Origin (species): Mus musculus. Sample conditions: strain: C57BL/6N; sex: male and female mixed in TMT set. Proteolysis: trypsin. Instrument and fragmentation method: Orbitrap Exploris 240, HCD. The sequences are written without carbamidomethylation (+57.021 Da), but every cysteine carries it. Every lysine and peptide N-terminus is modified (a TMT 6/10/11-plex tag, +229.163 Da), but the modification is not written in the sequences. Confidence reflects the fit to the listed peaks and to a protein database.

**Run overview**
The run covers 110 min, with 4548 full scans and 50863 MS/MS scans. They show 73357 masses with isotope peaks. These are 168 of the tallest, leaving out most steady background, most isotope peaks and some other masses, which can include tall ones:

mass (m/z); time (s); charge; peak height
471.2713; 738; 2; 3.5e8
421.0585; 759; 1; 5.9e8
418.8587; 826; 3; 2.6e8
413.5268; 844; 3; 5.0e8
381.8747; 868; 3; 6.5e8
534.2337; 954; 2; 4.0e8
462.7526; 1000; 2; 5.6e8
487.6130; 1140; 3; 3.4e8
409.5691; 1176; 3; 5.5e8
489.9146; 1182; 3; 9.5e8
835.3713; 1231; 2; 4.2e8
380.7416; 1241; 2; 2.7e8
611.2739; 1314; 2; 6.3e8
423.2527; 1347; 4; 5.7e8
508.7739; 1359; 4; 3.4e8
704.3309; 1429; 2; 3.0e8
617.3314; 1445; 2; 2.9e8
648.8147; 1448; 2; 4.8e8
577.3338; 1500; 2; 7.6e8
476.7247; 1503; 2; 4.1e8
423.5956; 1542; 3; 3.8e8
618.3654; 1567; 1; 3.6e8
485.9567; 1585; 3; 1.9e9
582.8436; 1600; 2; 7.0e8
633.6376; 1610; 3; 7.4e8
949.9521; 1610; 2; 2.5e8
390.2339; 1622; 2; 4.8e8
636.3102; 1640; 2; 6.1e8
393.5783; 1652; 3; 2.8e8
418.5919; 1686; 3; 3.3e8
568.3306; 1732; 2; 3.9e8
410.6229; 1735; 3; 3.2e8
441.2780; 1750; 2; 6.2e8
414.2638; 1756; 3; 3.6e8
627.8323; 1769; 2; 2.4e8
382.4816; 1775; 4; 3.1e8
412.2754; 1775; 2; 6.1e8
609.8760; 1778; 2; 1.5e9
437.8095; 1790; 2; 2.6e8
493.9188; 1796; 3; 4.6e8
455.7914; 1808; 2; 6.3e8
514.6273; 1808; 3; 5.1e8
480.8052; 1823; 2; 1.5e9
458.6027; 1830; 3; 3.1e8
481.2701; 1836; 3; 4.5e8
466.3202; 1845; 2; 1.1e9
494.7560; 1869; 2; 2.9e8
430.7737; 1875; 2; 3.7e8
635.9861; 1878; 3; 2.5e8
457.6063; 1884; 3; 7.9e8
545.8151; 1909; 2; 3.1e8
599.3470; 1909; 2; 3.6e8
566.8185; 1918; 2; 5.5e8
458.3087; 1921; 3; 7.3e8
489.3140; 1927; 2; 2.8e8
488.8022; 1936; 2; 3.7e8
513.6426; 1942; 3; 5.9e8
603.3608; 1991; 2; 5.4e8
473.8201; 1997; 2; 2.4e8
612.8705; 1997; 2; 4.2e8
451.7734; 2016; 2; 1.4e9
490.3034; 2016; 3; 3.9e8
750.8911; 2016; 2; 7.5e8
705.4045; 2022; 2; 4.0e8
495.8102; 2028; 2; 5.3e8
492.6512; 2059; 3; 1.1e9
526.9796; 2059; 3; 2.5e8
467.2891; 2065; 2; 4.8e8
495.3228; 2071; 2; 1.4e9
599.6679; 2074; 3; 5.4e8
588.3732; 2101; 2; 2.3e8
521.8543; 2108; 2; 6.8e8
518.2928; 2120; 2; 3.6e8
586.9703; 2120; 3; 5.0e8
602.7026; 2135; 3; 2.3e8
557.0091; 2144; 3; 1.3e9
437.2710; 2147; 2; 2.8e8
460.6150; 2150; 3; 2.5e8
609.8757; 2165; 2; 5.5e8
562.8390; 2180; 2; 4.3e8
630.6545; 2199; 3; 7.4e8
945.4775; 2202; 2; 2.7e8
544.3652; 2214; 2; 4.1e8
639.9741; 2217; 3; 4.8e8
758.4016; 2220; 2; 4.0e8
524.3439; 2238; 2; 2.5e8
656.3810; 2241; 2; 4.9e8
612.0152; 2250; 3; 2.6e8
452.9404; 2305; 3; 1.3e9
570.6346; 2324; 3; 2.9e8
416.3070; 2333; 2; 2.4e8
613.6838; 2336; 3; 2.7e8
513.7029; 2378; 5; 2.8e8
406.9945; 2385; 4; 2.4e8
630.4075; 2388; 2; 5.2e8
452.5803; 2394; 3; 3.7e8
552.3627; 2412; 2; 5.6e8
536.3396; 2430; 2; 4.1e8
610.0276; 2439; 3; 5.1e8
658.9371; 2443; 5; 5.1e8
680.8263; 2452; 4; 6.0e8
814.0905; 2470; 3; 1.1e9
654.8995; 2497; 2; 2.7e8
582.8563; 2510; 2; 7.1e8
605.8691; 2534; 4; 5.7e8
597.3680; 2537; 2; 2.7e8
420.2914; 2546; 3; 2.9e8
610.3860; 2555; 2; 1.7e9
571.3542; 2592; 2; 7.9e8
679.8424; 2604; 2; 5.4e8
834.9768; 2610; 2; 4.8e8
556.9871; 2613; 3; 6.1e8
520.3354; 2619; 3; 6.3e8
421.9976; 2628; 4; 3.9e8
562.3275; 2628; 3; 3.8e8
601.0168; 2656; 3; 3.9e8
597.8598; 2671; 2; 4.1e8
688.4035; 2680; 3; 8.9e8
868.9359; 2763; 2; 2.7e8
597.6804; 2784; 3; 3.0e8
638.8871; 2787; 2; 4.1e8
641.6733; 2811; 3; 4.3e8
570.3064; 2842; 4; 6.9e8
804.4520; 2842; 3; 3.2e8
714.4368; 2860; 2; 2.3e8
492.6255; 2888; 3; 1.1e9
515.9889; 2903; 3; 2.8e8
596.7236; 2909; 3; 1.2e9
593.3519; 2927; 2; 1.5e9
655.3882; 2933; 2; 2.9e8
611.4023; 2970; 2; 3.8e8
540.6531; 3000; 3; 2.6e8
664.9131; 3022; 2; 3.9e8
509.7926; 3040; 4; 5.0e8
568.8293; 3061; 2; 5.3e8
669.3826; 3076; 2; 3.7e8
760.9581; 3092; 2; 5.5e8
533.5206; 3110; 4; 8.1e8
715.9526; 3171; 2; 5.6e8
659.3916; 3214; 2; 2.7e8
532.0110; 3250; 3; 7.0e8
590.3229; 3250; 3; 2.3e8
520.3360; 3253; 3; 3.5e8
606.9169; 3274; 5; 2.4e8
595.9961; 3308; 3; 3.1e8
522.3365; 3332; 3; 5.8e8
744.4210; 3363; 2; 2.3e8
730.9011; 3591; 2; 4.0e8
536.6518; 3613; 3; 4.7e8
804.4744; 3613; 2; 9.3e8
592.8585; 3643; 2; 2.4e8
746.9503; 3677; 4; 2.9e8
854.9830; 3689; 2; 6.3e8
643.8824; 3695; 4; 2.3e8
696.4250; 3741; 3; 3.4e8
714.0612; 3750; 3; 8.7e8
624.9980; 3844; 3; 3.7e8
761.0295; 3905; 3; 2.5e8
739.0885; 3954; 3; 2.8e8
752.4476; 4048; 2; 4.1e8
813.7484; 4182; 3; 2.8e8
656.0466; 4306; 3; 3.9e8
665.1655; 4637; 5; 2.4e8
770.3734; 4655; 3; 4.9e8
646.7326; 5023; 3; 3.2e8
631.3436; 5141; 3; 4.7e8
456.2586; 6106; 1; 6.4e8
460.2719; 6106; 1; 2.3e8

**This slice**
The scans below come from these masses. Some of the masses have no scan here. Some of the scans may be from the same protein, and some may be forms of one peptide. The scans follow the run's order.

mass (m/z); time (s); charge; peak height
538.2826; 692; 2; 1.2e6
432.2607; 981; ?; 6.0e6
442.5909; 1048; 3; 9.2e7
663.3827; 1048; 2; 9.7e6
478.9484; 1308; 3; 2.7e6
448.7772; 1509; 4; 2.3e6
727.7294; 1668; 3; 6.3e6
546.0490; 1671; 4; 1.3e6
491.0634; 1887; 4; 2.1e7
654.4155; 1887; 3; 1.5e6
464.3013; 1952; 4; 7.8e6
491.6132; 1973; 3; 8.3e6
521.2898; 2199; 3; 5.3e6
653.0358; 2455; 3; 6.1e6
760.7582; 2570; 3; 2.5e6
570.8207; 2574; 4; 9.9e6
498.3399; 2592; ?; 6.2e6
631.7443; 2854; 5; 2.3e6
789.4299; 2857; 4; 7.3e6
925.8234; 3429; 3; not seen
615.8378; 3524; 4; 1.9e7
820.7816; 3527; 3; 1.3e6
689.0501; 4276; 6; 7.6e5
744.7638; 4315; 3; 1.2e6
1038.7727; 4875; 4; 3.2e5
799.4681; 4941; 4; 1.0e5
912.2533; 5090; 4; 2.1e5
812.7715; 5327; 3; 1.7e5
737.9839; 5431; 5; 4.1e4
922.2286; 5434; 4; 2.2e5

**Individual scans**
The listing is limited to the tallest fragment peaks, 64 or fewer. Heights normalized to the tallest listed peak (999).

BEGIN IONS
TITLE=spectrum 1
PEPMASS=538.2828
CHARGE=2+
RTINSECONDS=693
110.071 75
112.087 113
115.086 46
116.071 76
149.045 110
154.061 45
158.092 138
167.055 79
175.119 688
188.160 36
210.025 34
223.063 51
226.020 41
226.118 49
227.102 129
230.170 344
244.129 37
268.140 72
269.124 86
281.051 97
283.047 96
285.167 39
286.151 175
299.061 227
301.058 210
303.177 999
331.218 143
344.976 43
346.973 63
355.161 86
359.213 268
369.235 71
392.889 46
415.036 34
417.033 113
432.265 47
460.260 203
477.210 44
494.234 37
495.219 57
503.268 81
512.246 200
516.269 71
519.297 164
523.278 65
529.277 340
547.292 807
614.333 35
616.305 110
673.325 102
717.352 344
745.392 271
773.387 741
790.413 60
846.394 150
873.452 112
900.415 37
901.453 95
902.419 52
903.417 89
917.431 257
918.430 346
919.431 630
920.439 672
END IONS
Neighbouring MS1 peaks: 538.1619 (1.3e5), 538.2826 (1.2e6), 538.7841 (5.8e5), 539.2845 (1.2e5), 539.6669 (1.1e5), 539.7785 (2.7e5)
Annotation:
- Imm-R-17, 112.09
- y(1)-17, 158.09
- y(1), 175.12
- internal PE, 227.10
- intact tag, 230.17
- y(2)-18, 285.17
- y(2)-17, 286.15
- y(2), 303.18
- a(1), 331.22
- internal PEQ, 355.16
- b(1), 359.21
- a(2), 432.27
- b(2), 460.26
- y(4)-17, 512.25
- a(3), 519.30
- y(4), 529.28
- b(3), 547.29
- y(5), 616.31
- y(6), 717.35
- a(5), 745.39
- b(5), 773.39
- a(6), 873.45
- b(6), 901.45
Sequences that fit:
* ETSPEQR (high, 95%)
Protein: Desmin (Des, P31001)

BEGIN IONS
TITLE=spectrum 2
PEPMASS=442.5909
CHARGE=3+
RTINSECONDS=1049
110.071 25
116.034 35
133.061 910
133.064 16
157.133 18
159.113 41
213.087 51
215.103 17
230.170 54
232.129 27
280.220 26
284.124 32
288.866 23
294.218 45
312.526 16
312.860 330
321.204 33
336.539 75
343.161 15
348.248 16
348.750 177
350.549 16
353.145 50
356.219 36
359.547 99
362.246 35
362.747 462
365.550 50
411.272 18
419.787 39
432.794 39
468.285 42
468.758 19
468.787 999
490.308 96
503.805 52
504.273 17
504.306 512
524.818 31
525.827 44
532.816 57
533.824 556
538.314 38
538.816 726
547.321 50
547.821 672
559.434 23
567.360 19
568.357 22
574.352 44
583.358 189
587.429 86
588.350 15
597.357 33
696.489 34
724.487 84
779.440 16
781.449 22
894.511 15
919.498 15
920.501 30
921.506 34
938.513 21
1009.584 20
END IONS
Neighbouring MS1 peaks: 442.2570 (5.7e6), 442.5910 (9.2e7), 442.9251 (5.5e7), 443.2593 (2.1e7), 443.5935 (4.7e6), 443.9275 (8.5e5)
Annotation:
- Imm-H, 110.07
- y(1)-17, 116.03
- y(1), 133.06
- internal PD, 213.09
- y(2)-17, 215.10
- intact tag, 230.17
- y(2), 232.13
- internal PDA, 284.12
- b(1)^2+, 294.22
- b(2)^2+, 362.75
- b(3)^2+, 411.27
- b(4)^2+, 468.79
- b(5)^2+, 504.31
- b(6)-18^2+, 538.82
- b(6)^2+, 547.82
- a(1), 559.43
- b(1), 587.43
- b(7)-18^2+, 588.35
- b(7)^2+, 597.36
- a(2), 696.49
- b(2), 724.49
Sequences that fit:
* KHPDASVN (very high, 99%)
Protein: High mobility group protein B1 (Hmgb1, P63158)

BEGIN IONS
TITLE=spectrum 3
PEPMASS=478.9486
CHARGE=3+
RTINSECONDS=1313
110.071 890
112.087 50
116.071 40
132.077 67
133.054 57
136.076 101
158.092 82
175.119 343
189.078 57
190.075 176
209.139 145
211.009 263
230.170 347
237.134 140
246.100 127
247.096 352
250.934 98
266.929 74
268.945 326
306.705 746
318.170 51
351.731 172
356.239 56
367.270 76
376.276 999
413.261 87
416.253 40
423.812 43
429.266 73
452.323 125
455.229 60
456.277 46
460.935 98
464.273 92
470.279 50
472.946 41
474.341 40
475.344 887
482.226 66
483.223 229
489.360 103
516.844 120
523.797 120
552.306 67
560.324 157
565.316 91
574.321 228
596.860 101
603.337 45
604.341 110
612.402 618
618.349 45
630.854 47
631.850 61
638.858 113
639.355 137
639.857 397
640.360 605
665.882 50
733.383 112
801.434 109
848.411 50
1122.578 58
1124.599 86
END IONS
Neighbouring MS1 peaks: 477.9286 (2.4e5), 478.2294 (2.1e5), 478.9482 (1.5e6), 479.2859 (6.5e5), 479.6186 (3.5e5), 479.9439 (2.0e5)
Annotation:
- Imm-R-17, 112.09
- y(1)-17, 158.09
- y(1), 175.12
- intact tag, 230.17
- b(2)^2+, 351.73
- b(3)^2+, 416.25
- precursor-18^3+, 472.95
- b(6)^2+, 523.80
- b(7)-18^2+, 565.32
- b(7)^2+, 574.32
- y(6), 604.34
- y(7), 733.38
- y(8), 848.41
Sequences that fit:
* KDEGTGTLR (high, 90%)
Protein: Talin-1 (Tln1, P26039)

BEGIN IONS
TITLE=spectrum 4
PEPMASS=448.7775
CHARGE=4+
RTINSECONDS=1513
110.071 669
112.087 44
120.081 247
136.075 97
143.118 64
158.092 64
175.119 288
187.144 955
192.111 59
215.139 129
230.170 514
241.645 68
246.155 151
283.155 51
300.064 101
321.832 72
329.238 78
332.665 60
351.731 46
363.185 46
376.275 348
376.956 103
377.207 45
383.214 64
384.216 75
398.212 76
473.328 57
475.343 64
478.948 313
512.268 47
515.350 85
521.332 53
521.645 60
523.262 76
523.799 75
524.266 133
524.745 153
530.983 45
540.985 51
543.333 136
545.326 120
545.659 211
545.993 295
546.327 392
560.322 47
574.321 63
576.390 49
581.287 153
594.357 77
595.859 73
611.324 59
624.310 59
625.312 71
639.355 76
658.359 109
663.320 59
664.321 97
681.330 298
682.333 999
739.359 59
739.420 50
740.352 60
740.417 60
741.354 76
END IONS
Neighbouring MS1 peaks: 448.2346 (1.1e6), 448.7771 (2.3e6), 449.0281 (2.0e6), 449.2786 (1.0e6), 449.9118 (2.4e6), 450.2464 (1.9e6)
Relative to scan 3, this peptide measures about 357.26 Da heavier. Recurring here: scan 3's b(2)^2+, b(6)^2+ and b(7)^2+.
Annotation:
- Imm-R-17, 112.09
- intact tag, 230.17
- b(2)^2+, 351.73
- y(1), 376.28
- y(2)-17, 515.35
- b(6)^2+, 523.80
- b(7)^2+, 574.32
Sequences that fit:
* KDEGTGTLRK (high, 90%)
Protein: Talin-1 (Tln1, P26039)

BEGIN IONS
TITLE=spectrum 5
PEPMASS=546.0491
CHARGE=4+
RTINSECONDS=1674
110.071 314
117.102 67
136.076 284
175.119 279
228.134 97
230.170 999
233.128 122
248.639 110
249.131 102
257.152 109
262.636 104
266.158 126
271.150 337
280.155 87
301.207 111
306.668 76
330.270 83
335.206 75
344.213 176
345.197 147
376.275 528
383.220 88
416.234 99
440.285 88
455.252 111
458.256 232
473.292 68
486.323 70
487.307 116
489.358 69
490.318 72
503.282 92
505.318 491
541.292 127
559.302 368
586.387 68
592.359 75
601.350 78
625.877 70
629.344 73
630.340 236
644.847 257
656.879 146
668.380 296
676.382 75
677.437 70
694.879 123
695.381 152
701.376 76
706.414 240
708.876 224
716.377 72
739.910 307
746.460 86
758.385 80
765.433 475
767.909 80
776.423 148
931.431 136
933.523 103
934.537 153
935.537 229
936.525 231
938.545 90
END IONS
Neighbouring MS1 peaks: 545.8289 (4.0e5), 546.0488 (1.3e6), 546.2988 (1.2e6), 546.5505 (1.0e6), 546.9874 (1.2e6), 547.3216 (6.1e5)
Annotation:
- Imm-Y, 136.08
- intact tag, 230.17
- b(1), 344.21
- y(1), 376.28
- y(4)^2+, 383.22
- b(2), 458.26
- internal DK, 473.29
- internal KQ, 486.32
- y(2)-18, 487.31
- y(2), 505.32
- b(3)-18, 541.29
- b(3), 559.30
- internal DKQ, 601.35
- y(6)^2+, 625.88
- b(4), 630.34
- b(8)^2+, 644.85
- y(3), 668.38
- b(5), 701.38
- b(9)^2+, 708.88
- internal DDKQ, 716.38
- y(4), 765.43
- y(9)-17^2+, 767.91
- y(9)^2+, 776.42
- b(7), 931.43
Sequences that fit:
* NNTAADDKQPYEK (very high, 99%)
Protein: High mobility group protein B1 (Hmgb1, P63158)

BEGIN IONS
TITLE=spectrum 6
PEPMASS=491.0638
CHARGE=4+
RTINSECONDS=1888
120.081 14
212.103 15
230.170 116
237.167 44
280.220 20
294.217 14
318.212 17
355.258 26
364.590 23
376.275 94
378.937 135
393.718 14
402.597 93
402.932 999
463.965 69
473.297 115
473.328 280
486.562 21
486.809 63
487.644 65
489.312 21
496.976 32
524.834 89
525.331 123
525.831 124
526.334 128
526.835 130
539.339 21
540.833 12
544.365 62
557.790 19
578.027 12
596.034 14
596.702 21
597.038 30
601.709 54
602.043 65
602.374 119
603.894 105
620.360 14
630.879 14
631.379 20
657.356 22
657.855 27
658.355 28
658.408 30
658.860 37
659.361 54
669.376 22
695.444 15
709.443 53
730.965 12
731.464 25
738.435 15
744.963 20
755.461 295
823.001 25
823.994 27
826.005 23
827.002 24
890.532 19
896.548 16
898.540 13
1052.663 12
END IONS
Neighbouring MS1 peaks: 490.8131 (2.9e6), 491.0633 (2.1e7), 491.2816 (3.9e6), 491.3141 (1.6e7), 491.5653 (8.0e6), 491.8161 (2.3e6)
Annotation:
- Imm-F, 120.08
- internal PN, 212.10
- intact tag, 230.17
- y(2)^2+, 237.17
- b(1)^2+, 294.22
- b(3)^3+, 364.59
- y(1), 376.28
- b(4)^3+, 402.93
- b(6)^3+, 473.30
- y(2), 473.33
- precursor-18^4+, 486.56
- precursor-17^4+, 486.81
- b(7)^3+, 496.98
- y(3), 544.37
- b(4)^2+, 603.89
- internal FKD, 620.36
- y(4), 658.41
- b(6)^2+, 709.44
- y(5)-17, 738.44
- b(7)^2+, 744.96
- y(5), 755.46
Sequences that fit:
* KFKDPNAPK (very high, 99%)
Protein: High mobility group protein B1 (Hmgb1, P63158)

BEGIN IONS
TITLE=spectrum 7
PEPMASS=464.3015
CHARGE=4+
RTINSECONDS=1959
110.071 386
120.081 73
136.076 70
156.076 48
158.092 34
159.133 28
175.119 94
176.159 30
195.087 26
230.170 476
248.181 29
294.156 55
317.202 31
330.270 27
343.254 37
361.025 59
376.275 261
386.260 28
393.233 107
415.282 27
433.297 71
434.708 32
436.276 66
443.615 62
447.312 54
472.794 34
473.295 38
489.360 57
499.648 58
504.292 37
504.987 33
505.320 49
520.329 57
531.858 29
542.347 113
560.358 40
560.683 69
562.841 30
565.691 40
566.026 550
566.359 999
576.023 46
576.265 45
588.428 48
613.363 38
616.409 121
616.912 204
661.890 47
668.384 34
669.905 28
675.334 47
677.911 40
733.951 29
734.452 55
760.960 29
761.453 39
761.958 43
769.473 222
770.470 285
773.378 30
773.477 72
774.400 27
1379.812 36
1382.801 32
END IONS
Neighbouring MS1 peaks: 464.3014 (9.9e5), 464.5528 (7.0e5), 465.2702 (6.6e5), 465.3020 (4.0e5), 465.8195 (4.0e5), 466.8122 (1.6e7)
Annotation:
- Imm-Y, 136.08
- intact tag, 230.17
- b(1), 343.25
- y(1), 376.28
- b(3)^2+, 415.28
- y(2), 505.32
- y(3), 668.38
Sequences that fit:
* LKEKYEK (high, 90%)
Protein: High mobility group protein B1 (Hmgb1, P63158) (or a close relative)

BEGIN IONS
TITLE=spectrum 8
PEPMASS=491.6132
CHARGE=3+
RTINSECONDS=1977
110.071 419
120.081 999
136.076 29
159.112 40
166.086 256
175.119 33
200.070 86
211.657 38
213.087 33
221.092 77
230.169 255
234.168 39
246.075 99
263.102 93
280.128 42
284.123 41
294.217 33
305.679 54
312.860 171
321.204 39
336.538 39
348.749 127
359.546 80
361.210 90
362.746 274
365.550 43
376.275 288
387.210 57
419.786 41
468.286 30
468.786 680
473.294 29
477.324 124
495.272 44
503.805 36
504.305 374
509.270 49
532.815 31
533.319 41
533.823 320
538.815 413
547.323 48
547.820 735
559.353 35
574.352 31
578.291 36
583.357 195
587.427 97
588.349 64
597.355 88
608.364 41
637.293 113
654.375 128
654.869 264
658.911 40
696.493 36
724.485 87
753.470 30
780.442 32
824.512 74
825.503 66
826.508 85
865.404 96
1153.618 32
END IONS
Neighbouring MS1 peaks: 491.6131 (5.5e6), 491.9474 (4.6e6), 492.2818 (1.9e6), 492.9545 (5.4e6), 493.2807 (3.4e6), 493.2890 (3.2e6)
Compared with scan 2, this peptide measures about 147.07 Da heavier. The peaks in common include scan 2's b(1), b(1)^2+, b(2), b(2)^2+, b(4)^2+, b(5)^2+, b(6)^2+ and b(7)^2+. Moved by the same mass: that scan's y(1) to 280.13 (y(2) here).
Annotation:
- Imm-H, 110.07
- Imm-F, 120.08
- y(1), 166.09
- internal PD, 213.09
- intact tag, 230.17
- y(2)-17, 263.10
- y(2), 280.13
- internal PDA, 284.12
- b(1)^2+, 294.22
- b(2)^2+, 362.75
- b(4)^2+, 468.79
- b(5)^2+, 504.31
- b(6)-18^2+, 538.82
- b(6)^2+, 547.82
- b(1), 587.43
- b(7)-18^2+, 588.35
- b(7)^2+, 597.36
- b(8)^2+, 654.38
- a(2), 696.49
- b(2), 724.49
Sequences that fit:
* KHPDASVNF (very high, 99%)
Protein: High mobility group protein B1 (Hmgb1, P63158)

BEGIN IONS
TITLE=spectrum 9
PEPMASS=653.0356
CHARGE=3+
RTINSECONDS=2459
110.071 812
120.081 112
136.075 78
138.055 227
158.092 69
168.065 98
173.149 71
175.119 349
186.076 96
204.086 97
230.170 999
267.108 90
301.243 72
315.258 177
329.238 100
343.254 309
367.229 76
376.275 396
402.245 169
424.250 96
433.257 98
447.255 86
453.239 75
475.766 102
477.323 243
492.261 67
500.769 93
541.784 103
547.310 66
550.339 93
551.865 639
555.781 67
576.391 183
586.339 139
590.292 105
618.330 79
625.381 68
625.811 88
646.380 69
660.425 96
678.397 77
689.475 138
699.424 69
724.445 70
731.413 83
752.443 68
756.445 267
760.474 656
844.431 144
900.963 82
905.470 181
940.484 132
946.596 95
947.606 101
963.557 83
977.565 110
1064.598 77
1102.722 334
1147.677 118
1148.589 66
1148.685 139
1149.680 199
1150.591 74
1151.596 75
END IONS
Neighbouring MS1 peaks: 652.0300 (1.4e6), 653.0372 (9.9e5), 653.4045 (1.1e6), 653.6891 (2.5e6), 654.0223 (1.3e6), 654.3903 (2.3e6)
Annotation:
- Imm-H, 110.07
- intact tag, 230.17
- a(1), 301.24
- b(1), 329.24
- y(1), 376.28
- b(6)^2+, 447.26
- b(7)^2+, 475.77
- y(2), 477.32
- b(8)^2+, 555.78
- y(3), 576.39
- b(3), 586.34
- b(9)-18^2+, 590.29
- b(10)-18^2+, 625.81
- y(4), 689.48
- b(4), 699.42
- b(5), 756.45
- y(8), 1064.60
Sequences that fit:
* VQELGHGCSALVTK (very high, 99%)
Protein: Talin-1 (Tln1, P26039)

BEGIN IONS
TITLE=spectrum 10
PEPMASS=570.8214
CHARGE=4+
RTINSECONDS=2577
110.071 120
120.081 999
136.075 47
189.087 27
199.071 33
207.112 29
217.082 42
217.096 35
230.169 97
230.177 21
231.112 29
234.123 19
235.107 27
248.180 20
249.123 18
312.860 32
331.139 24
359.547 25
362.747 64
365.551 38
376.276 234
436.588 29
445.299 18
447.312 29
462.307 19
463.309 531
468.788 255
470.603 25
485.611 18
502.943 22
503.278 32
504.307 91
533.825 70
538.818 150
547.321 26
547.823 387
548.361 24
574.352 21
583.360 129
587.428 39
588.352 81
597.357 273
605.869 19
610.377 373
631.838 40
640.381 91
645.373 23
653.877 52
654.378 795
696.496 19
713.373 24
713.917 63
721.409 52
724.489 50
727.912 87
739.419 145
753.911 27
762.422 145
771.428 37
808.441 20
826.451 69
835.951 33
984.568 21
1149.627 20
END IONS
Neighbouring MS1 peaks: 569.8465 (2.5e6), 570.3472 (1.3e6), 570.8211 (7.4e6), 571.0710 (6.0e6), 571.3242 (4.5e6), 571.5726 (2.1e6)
Compared with scan 8, this peptide measures about 807.44 Da heavier. Shared peaks include scan 8's b(1), b(2), b(2)^2+, b(4)^2+, b(5)^2+, b(6)^2+, b(7)^2+ and b(8)^2+.
Annotation:
- Imm-H, 110.07
- Imm-F, 120.08
- internal SE-28, 189.09
- internal SE-18, 199.07
- internal FS-28, 207.11
- internal SE, 217.08
- internal FS-18, 217.10
- intact tag, 230.17
- internal FS, 235.11
- b(4)^3+, 312.86
- b(2)^2+, 362.75
- b(6)^3+, 365.55
- y(1), 376.28
- b(8)^3+, 436.59
- y(2)-18, 445.30
- y(2), 463.31
- b(4)^2+, 468.79
- b(9)^3+, 485.61
- b(5)^2+, 504.31
- b(6)-18^2+, 538.82
- b(6)^2+, 547.82
- b(1), 587.43
- b(7)-18^2+, 588.35
- b(7)^2+, 597.36
- y(3), 610.38
- b(8)-18^2+, 645.37
- b(8)^2+, 654.38
- a(2), 696.50
- y(4)-18, 721.41
- b(2), 724.49
- b(9)^2+, 727.91
- y(4), 739.42
- b(10)-18^2+, 762.42
- b(10)^2+, 771.43
- y(5)-18, 808.44
- y(5), 826.45
- b(11)^2+, 835.95
Sequences that fit:
* KHPDASVNFSEFSK (very high, 99%)
Protein: High mobility group protein B1 (Hmgb1, P63158)

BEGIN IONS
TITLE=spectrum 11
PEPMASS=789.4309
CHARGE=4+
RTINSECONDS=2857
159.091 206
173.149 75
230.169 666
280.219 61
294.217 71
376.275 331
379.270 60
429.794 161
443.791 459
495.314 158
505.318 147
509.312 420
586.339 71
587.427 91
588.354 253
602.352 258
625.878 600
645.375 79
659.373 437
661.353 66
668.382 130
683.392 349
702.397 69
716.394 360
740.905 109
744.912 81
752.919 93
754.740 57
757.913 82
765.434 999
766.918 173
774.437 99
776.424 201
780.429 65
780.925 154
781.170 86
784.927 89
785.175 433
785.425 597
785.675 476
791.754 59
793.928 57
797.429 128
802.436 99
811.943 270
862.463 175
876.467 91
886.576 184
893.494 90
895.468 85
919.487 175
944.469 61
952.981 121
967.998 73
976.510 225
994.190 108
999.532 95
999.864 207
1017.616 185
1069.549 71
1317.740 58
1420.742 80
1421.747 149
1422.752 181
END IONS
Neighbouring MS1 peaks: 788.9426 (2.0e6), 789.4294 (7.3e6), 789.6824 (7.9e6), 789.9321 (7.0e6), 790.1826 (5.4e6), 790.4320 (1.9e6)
Relative to scan 5, the neutral mass is about 973.53 Da heavier. Recurring here: scan 5's y(1), y(2), y(3), y(4), y(6)^2+ and y(9)^2+. Moved by the same mass: that scan's b(1) to 1317.74 (b(7) here).
Annotation:
- Imm-W, 159.09
- intact tag, 230.17
- b(1)^2+, 294.22
- y(1), 376.28
- b(3)^2+, 379.27
- b(4)^2+, 443.79
- y(2), 505.32
- b(5)^2+, 509.31
- b(1), 587.43
- b(6)^2+, 602.35
- y(6)^2+, 625.88
- b(7)^2+, 659.37
- y(3), 668.38
- y(7)^2+, 683.39
- b(8)^2+, 716.39
- y(8)^2+, 740.91
- b(14)^3+, 754.74
- b(9)-18^2+, 757.91
- y(4), 765.43
- b(9)^2+, 766.92
- y(9)^2+, 776.42
- precursor-18^4+, 784.93
- precursor-17^4+, 785.18
- precursor-17^4+ isotope, 785.43
- precursor-17^4+ 2nd isotope, 785.68
- b(10)-17^2+, 793.93
- b(15)^3+, 797.43
- b(10)^2+, 802.44
- y(10)^2+, 811.94
- y(11)^2+, 862.46
- y(5)-17, 876.47
- b(4), 886.58
- y(5), 893.49
- b(12)^2+, 895.47
- y(12)^2+, 919.49
- b(13)-17^2+, 944.47
- b(13)^2+, 952.98
- y(13)-17^2+, 968.00
- y(13)^2+, 976.51
- b(5), 1017.62
- y(14)^2+, 1069.55
- b(7), 1317.74
Sequences that fit:
* KLGEMWNNTAADDKQPYEK (very high, 99%)
Protein: High mobility group protein B1 (Hmgb1, P63158)

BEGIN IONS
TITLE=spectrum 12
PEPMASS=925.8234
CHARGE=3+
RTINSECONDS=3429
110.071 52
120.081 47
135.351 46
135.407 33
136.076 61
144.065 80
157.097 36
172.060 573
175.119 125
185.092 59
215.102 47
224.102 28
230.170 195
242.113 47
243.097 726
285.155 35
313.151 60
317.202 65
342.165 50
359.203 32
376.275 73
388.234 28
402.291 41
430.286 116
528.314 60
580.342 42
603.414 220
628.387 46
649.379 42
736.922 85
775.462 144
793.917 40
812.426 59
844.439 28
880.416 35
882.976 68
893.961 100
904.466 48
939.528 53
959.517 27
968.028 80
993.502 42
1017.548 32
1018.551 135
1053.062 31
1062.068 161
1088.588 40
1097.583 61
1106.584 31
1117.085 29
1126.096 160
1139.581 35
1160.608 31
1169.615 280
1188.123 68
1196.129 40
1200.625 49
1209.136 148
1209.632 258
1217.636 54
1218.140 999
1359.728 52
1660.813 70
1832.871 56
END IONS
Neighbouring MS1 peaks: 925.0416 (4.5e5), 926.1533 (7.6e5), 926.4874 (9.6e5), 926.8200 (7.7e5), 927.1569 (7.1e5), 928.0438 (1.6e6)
Annotation:
- y(1), 175.12
- intact tag, 230.17
- a(1), 317.20
- b(6)^2+, 528.31
- b(8)^2+, 649.38
- b(10)^2+, 793.92
- b(11)^2+, 844.44
- y(8), 904.47
- y(9), 1017.55
- y(10), 1088.59
Sequences that fit:
* DKAPGQLECETAIAALNSCLR (high, 90%)
Protein: Talin-1 (Tln1, P26039)

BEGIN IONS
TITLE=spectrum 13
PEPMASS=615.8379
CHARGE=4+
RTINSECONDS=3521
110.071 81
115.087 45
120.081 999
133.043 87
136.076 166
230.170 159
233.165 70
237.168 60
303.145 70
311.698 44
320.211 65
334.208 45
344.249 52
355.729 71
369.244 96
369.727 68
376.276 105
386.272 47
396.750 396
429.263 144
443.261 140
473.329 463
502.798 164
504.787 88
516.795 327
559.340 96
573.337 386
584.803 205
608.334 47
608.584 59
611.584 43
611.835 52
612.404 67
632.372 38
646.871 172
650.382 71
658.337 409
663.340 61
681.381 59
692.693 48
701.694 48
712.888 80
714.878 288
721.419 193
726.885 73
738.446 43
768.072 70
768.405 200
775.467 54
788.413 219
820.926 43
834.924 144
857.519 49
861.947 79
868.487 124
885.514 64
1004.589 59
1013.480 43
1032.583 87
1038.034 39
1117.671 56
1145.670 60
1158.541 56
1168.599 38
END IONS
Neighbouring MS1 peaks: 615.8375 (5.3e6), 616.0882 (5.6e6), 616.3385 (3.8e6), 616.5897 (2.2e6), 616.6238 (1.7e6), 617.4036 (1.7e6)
Annotation:
- Imm-F, 120.08
- Imm-C(cam), 133.04
- Imm-Y, 136.08
- intact tag, 230.17
- y(2)^2+, 237.17
- b(4)^2+, 334.21
- b(5)^2+, 369.73
- y(1), 376.28
- b(1), 386.27
- y(4)^2+, 396.75
- b(6)^2+, 443.26
- y(2), 473.33
- y(6)^2+, 504.79
- b(7)^2+, 516.80
- b(8)^2+, 573.34
- y(7)^2+, 584.80
- precursor-17^4+, 611.58
- precursor-17^4+ isotope, 611.84
- y(3)-17, 612.40
- b(9)^2+, 646.87
- b(4)-17, 650.38
- y(8)^2+, 658.34
- b(14)^3+, 663.34
- y(9)^2+, 714.88
- b(5)-17, 721.42
- b(10)^2+, 726.89
- b(5), 738.45
- y(4)-17, 775.47
- y(10)^2+, 788.41
- b(12)^2+, 834.92
- a(6), 857.52
- y(11)^2+, 861.95
- b(6)-17, 868.49
- b(6), 885.51
- a(7), 1004.59
- b(7), 1032.58
- y(15)^2+, 1038.03
- a(8), 1117.67
- b(8), 1145.67
- y(7), 1168.60
Sequences that fit:
* RPPSAFFLFCSEYRPK (very high, 99%)
Protein: High mobility group protein B1 (Hmgb1, P63158)

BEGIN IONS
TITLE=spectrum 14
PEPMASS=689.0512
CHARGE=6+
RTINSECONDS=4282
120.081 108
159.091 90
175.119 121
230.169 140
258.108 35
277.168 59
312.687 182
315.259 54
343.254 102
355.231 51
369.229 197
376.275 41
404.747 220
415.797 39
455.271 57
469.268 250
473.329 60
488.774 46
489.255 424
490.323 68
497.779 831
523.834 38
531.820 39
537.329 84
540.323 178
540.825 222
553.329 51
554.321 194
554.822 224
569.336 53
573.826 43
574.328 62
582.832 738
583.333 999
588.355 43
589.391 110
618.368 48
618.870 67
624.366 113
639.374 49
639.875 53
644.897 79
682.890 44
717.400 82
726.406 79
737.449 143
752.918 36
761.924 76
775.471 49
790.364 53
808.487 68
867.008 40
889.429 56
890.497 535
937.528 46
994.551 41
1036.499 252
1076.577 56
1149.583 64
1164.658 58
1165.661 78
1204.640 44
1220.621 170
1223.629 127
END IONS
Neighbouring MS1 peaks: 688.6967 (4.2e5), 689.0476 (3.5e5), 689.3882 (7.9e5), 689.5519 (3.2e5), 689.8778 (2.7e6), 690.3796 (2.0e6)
Annotation:
- Imm-F, 120.08
- intact tag, 230.17
- y(1), 376.28
- y(3)^2+, 415.80
- y(2), 473.33
- y(5)^2+, 523.83
- b(7)^2+, 537.33
- y(6)^2+, 588.36
- b(9)^2+, 639.37
- b(9)^2+ isotope, 639.88
- y(7)^2+, 644.90
- b(10)^2+, 682.89
- b(11)-18^2+, 717.40
- b(11)^2+, 726.41
- b(12)-18^2+, 752.92
- b(12)^2+, 761.92
- y(11)^2+, 867.01
Sequences that fit:
* KAPGFGGFGSSAVSGGSTAAMITETIIETDKPK (high, 90%)
Protein: Coatomer subunit delta (Arcn1, Q5XJY5)
Apparently also in the isolation window: IFVWDWQR (2+), giving y(1) 175.12, y(3) 489.26, b(2) 490.32, b(3) 589.39, b(4) 775.47, y(5) 790.36, y(6) 889.43, b(5) 890.50, y(7) 1036.50, b(6) 1076.58, b(7) 1204.64

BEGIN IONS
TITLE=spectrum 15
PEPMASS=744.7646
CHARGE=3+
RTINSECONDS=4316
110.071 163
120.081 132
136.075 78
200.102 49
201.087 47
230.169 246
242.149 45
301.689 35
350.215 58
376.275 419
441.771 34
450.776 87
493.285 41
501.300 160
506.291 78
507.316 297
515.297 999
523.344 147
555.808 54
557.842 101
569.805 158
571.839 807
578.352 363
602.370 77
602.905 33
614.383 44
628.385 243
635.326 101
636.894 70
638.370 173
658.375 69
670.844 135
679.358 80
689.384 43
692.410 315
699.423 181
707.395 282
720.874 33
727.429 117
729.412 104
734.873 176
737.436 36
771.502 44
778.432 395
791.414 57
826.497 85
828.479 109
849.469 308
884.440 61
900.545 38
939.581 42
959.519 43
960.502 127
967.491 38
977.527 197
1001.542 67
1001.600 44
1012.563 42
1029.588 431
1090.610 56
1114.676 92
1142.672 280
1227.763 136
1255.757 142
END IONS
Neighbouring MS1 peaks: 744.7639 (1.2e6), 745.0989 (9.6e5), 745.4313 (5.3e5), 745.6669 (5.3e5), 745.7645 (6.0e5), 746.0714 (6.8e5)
Annotation:
- internal QA, 200.10
- internal AE, 201.09
- intact tag, 230.17
- internal IQ, 242.15
- y(1), 376.28
- b(7)-18^2+, 441.77
- b(7)^2+, 450.78
- b(8)-18^2+, 506.29
- y(2), 507.32
- b(8)^2+, 515.30
- b(9)^2+, 571.84
- y(3), 578.35
- b(10)^2+, 628.39
- y(4)-18, 689.38
- b(11)^2+, 692.41
- y(4), 707.40
- y(5), 778.43
- y(6), 849.47
- b(7), 900.55
- y(7)-18, 959.52
- y(7)-17, 960.50
- y(7), 977.53
- b(8)-17, 1012.56
- b(8), 1029.59
- y(8), 1090.61
- a(9), 1114.68
- b(9), 1142.67
- a(10), 1227.76
- b(10), 1255.76
Sequences that fit:
* RVAGSVTELIQAAEAMK (very high, 99%)
Protein: Talin-1 (Tln1, P26039)
Apparently also in the isolation window: GNVQVVIPFLTESYSSSQDPPEK (4+), giving y(3) 602.37, y(4) 699.42, b(5) 727.43, b(6) 826.50, b(7) 939.58

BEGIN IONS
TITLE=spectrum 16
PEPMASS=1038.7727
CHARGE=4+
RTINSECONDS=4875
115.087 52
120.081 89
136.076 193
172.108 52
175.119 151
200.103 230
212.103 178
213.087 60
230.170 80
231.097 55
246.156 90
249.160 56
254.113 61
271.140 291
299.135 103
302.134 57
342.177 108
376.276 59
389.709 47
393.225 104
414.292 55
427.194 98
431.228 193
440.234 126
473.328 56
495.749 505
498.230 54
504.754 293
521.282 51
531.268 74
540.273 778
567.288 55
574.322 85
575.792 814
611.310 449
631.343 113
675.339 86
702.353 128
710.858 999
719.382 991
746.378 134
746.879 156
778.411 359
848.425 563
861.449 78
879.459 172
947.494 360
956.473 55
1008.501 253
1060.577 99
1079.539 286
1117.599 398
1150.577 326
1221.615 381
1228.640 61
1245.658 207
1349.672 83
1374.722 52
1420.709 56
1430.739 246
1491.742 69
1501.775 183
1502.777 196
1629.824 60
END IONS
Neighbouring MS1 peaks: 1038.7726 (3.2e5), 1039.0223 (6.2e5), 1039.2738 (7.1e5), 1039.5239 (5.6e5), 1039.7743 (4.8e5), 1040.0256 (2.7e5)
Annotation:
- Imm-F, 120.08
- Imm-Y, 136.08
- internal AQ-28, 172.11
- y(1), 175.12
- internal AQ, 200.10
- internal PN, 212.10
- internal DP, 213.09
- intact tag, 230.17
- internal TE, 231.10
- y(2), 246.16
- internal AAQ, 271.14
- internal PNS, 299.14
- internal TEA, 302.13
- internal AAAQ, 342.18
- y(3), 393.23
- b(2), 414.29
- internal PNSQ, 427.19
- internal PNSQA, 498.23
- y(4), 521.28
- b(3), 574.32
- b(4), 631.34
- y(6)-17, 702.35
- y(6), 719.38
- b(5), 778.41
- y(7), 848.43
- b(6)-18, 861.45
- b(6), 879.46
- y(8), 947.49
- b(7), 1008.50
- y(9), 1060.58
- b(8), 1079.54
- y(10), 1117.60
- b(9), 1150.58
- b(10), 1221.62
- y(11)-17, 1228.64
- y(11), 1245.66
- b(11), 1349.67
- b(12), 1420.71
- y(13), 1430.74
- b(13), 1491.74
- y(14), 1501.78
- y(14) isotope, 1502.78
- y(15), 1629.82
Sequences that fit:
* ALCGFTEAAAQAAYLVGVSDPNSQAGQQGLVEPTQFAR (very high, 99%)
Protein: Talin-1 (Tln1, P26039)

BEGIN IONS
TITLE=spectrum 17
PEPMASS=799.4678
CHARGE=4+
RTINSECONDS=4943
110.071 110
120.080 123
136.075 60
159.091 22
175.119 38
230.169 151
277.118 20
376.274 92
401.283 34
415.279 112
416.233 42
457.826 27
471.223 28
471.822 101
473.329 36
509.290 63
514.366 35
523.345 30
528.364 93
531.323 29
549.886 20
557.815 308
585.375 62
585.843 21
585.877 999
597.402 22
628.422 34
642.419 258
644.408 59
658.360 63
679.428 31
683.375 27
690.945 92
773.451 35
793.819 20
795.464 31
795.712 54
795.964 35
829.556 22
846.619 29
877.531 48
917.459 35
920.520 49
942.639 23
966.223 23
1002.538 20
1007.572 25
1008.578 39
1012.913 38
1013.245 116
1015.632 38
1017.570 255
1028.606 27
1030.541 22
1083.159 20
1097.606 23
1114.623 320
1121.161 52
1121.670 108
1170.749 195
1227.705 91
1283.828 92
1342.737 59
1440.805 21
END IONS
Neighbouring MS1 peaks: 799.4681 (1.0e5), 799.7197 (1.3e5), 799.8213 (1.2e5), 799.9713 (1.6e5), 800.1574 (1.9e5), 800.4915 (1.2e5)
Annotation:
- Imm-Y, 136.08
- intact tag, 230.17
- y(1), 376.27
- b(2), 416.23
- y(6)^2+, 597.40
- b(4), 658.36
- y(11)^3+, 679.43
- y(3), 846.62
- b(6), 917.46
- b(7), 1030.54
- y(12)^2+, 1083.16
Sequences that fit:
* ADLEMQIENLKEELAYLKK (high, 90%)
Protein: Keratin, type I cytoskeletal 17 (Krt17, Q9QWL7) (or a close relative)
Apparently also in the isolation window: LKELIDLPPFEIVTGVR (3+), giving y(1) 175.12, y(5) 531.32, y(6) 644.41, y(7) 773.45, b(3) 829.56, y(8) 920.52, b(4) 942.64, y(9) 1017.57, y(10) 1114.62, b(6) 1170.75, y(11) 1227.71, b(7) 1283.83, y(12) 1342.74

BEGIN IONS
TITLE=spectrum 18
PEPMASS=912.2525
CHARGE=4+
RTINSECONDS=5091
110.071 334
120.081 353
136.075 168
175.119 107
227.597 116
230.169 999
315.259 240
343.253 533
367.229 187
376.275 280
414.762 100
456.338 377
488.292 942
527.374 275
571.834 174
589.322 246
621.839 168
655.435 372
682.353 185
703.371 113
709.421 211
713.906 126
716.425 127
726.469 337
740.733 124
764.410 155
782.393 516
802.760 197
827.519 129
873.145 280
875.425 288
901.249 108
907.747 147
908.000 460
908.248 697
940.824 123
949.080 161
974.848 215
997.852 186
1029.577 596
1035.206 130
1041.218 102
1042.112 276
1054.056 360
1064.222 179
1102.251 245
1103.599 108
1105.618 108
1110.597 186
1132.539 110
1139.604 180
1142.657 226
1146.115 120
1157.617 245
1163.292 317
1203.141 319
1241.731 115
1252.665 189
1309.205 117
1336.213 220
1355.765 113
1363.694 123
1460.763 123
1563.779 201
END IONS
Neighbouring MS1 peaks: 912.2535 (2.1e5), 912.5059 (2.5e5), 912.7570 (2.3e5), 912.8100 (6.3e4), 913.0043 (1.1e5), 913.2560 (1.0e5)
Annotation:
- intact tag, 230.17
- a(1), 315.26
- b(1), 343.25
- y(4)^2+, 367.23
- y(1), 376.28
- b(2), 456.34
- y(6)^2+, 488.29
- b(3), 527.37
- y(8)^2+, 589.32
- b(4), 655.44
- y(10)^2+, 682.35
- y(4)-17, 716.43
- b(5), 726.47
- y(16)^3+, 740.73
- y(17)^3+, 764.41
- y(12)^2+, 782.39
- b(6), 827.52
- y(20)^3+, 873.15
- y(14)^2+, 875.43
- precursor-18^4+, 907.75
- precursor-17^4+, 908.00
- precursor-17^4+ isotope, 908.25
- b(14)^2+, 949.08
- y(24)^3+, 997.85
- b(8), 1029.58
- b(16)^2+, 1042.11
- y(15)^2+, 1054.06
- y(26)^3+, 1064.22
- y(16)^2+, 1110.60
- b(9), 1142.66
- y(17)^2+, 1146.12
- y(18)^2+, 1203.14
- b(10), 1241.73
- y(19)^2+, 1252.67
- y(20)^2+, 1309.21
- b(22)^2+, 1336.21
- b(11), 1355.77
- y(10), 1363.69
- y(23)^2+, 1460.76
- y(12), 1563.78
Sequences that fit:
* ILAQATSDLVNAIKADAEGESDLENSRK (very high, 99%)
Protein: Talin-1 (Tln1, P26039)

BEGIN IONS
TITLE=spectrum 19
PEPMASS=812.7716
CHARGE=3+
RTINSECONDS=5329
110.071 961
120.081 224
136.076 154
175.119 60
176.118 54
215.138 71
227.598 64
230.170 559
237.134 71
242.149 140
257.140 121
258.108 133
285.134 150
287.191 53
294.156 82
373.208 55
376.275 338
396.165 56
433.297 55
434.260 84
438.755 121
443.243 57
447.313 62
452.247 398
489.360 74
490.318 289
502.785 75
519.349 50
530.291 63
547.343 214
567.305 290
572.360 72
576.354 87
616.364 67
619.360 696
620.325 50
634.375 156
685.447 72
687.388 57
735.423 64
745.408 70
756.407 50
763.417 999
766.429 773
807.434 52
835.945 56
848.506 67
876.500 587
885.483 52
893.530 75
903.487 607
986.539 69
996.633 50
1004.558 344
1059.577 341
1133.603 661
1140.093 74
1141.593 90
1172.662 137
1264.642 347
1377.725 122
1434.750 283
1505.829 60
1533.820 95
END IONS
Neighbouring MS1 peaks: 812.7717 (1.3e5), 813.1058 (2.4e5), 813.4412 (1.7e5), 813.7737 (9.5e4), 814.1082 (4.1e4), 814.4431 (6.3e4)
Annotation:
- Imm-H, 110.07
- Imm-F, 120.08
- intact tag, 230.17
- internal VH, 237.13
- internal LQ, 242.15
- internal HF-28, 257.14
- internal QE, 258.11
- internal HF, 285.13
- b(1), 287.19
- internal GVH, 294.16
- y(1), 376.28
- b(2), 434.26
- y(5)-18^2+, 443.24
- y(5)^2+, 452.25
- y(2), 490.32
- a(3), 519.35
- y(7)^2+, 530.29
- b(3), 547.34
- b(4)-18, 616.36
- y(3), 619.36
- b(4), 634.38
- a(5), 735.42
- b(5)-18, 745.41
- b(5), 763.42
- y(4), 766.43
- b(13)^2+, 835.95
- a(6), 848.51
- b(6), 876.50
- y(5)-18, 885.48
- y(5), 903.49
- b(7), 1004.56
- y(7), 1059.58
- b(8), 1133.60
- y(8), 1172.66
- b(9), 1264.64
- b(10), 1377.73
- b(11), 1434.75
- a(12), 1505.83
- b(12), 1533.82
Sequences that fit:
* GFLSELQEMLGVHFENK (very high, 99%)
Protein: NIF3-like protein 1 (Nif3l1, Q9EQ80)

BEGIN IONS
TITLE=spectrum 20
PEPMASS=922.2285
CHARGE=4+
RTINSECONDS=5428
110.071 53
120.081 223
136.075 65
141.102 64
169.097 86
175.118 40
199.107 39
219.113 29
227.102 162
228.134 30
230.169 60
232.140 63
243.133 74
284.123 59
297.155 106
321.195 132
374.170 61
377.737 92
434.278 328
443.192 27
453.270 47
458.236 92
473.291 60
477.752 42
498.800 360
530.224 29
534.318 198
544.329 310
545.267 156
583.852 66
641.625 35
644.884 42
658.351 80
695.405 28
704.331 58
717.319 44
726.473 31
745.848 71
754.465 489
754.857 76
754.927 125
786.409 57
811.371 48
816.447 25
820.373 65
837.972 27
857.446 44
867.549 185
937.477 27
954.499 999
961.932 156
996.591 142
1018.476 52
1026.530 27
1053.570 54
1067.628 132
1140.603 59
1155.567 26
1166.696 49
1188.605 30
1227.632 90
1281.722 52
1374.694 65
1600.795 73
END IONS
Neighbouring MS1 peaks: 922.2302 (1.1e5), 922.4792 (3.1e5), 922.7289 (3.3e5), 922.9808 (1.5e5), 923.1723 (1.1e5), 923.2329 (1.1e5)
Annotation:
- Imm-F, 120.08
- internal AP-28, 141.10
- internal AP, 169.10
- y(1), 175.12
- internal PE-28, 199.11
- internal AF, 219.11
- internal PE, 227.10
- internal NL, 228.13
- intact tag, 230.17
- y(2), 232.14
- internal LE, 243.13
- internal PEG, 284.12
- internal PAQ, 297.16
- internal PEF, 374.17
- internal PLLE, 453.27
- y(4), 458.24
- b(3), 473.29
- y(9)^2+, 477.75
- b(4), 544.33
- y(5), 545.27
- y(6), 658.35
- a(6), 726.47
- b(6), 754.47
- y(7), 786.41
- y(8), 857.45
- b(7), 867.55
- y(9)-17, 937.48
- y(9), 954.50
- b(8), 996.59
- y(10), 1053.57
- b(9), 1067.63
- y(11), 1140.60
- b(10), 1166.70
- y(12), 1227.63
- b(11), 1281.72
- y(13), 1374.69
- y(15), 1600.80
Sequences that fit:
* AATAPLLEAVDNLSAFASNPEFSSVPAQISPEGR (very high, 99%)
Protein: Talin-1 (Tln1, P26039)

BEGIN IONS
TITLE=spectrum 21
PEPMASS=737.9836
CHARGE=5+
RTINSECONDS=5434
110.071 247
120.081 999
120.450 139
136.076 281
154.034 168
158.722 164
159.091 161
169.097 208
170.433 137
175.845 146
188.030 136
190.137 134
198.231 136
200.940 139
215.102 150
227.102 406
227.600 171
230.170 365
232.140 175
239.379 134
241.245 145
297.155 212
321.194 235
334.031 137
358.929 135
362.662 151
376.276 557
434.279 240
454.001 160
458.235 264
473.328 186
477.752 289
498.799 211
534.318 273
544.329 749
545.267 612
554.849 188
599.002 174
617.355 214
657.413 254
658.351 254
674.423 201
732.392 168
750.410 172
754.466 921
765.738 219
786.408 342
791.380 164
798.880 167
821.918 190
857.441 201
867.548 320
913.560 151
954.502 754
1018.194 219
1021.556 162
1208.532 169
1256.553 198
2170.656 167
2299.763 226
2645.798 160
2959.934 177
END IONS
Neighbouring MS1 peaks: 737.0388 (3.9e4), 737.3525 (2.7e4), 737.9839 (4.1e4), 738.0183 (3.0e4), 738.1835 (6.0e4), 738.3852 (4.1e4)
The same neutral mass as scan 20, in a different charge state and at about the same time. Recurring here: scan 20's y(2), y(4), y(5), y(6), y(7), y(8), y(9) and y(9)^2+.
Annotation:
- Imm-F, 120.08
- intact tag, 230.17
- y(2), 232.14
- internal PAQ, 297.16
- y(4), 458.24
- y(9)^2+, 477.75
- b(4), 544.33
- y(5), 545.27
- y(6), 658.35
- b(6), 754.47
- y(7), 786.41
- y(8), 857.44
- b(7), 867.55
- y(9), 954.50
Sequences that fit:
* AATAPLLEAVDNLSAFASNPEFSSVPAQISPEGR (high, 90%)
Protein: Talin-1 (Tln1, P26039)

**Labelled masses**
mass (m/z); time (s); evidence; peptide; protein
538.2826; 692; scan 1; ETSPEQR; Des
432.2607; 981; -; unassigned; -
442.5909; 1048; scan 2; KHPDASVN; Hmgb1
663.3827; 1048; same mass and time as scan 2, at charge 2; KHPDASVN; Hmgb1
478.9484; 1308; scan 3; KDEGTGTLR; Tln1
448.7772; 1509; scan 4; KDEGTGTLRK; Tln1
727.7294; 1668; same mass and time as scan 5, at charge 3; NNTAADDKQPYEK; Hmgb1
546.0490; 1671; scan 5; NNTAADDKQPYEK; Hmgb1
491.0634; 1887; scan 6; KFKDPNAPK; Hmgb1
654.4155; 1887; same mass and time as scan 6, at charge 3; KFKDPNAPK; Hmgb1
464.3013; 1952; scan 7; LKEKYEK; Hmgb1 (or a close relative)
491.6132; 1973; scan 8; KHPDASVNF; Hmgb1
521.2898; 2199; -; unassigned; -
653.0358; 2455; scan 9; VQELGHGCSALVTK; Tln1
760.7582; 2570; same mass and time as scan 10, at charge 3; KHPDASVNFSEFSK; Hmgb1
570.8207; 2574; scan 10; KHPDASVNFSEFSK; Hmgb1
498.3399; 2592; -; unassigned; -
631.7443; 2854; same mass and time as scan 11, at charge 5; KLGEMWNNTAADDKQPYEK; Hmgb1
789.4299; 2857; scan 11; KLGEMWNNTAADDKQPYEK; Hmgb1
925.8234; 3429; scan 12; DKAPGQLECETAIAALNSCLR; Tln1
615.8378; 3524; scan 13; RPPSAFFLFCSEYRPK; Hmgb1
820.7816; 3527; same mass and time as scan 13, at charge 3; RPPSAFFLFCSEYRPK; Hmgb1
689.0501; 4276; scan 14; KAPGFGGFGSSAVSGGSTAAMITETIIETDKPK; Arcn1
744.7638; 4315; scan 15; RVAGSVTELIQAAEAMK; Tln1
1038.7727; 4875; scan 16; ALCGFTEAAAQAAYLVGVSDPNSQAGQQGLVEPTQFAR; Tln1
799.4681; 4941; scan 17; ADLEMQIENLKEELAYLKK; Krt17 (or a close relative)
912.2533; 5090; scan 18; ILAQATSDLVNAIKADAEGESDLENSRK; Tln1
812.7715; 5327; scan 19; GFLSELQEMLGVHFENK; Nif3l1
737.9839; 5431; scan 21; AATAPLLEAVDNLSAFASNPEFSSVPAQISPEGR; Tln1
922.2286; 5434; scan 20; AATAPLLEAVDNLSAFASNPEFSSVPAQISPEGR; Tln1

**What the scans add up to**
- Scans 2, 5, 6, 7, 8, 10, 11 and 13: 8 peptides of High mobility group protein B1 (Hmgb1, P63158). These scans cover residues 30-43, 88-112, 128-146 and 151-157 of its 215 residues. 1 of the peptides could also come from a close relative.
- Scans 3, 4, 9, 12, 15, 16, 18, 20 and 21: 8 peptides of Talin-1 (Tln1, P26039). These scans cover residues 138-147, 828-855, 1432-1469, 1560-1593, 1653-1673, 1920-1933 and 2275-2291 of its 2541 residues.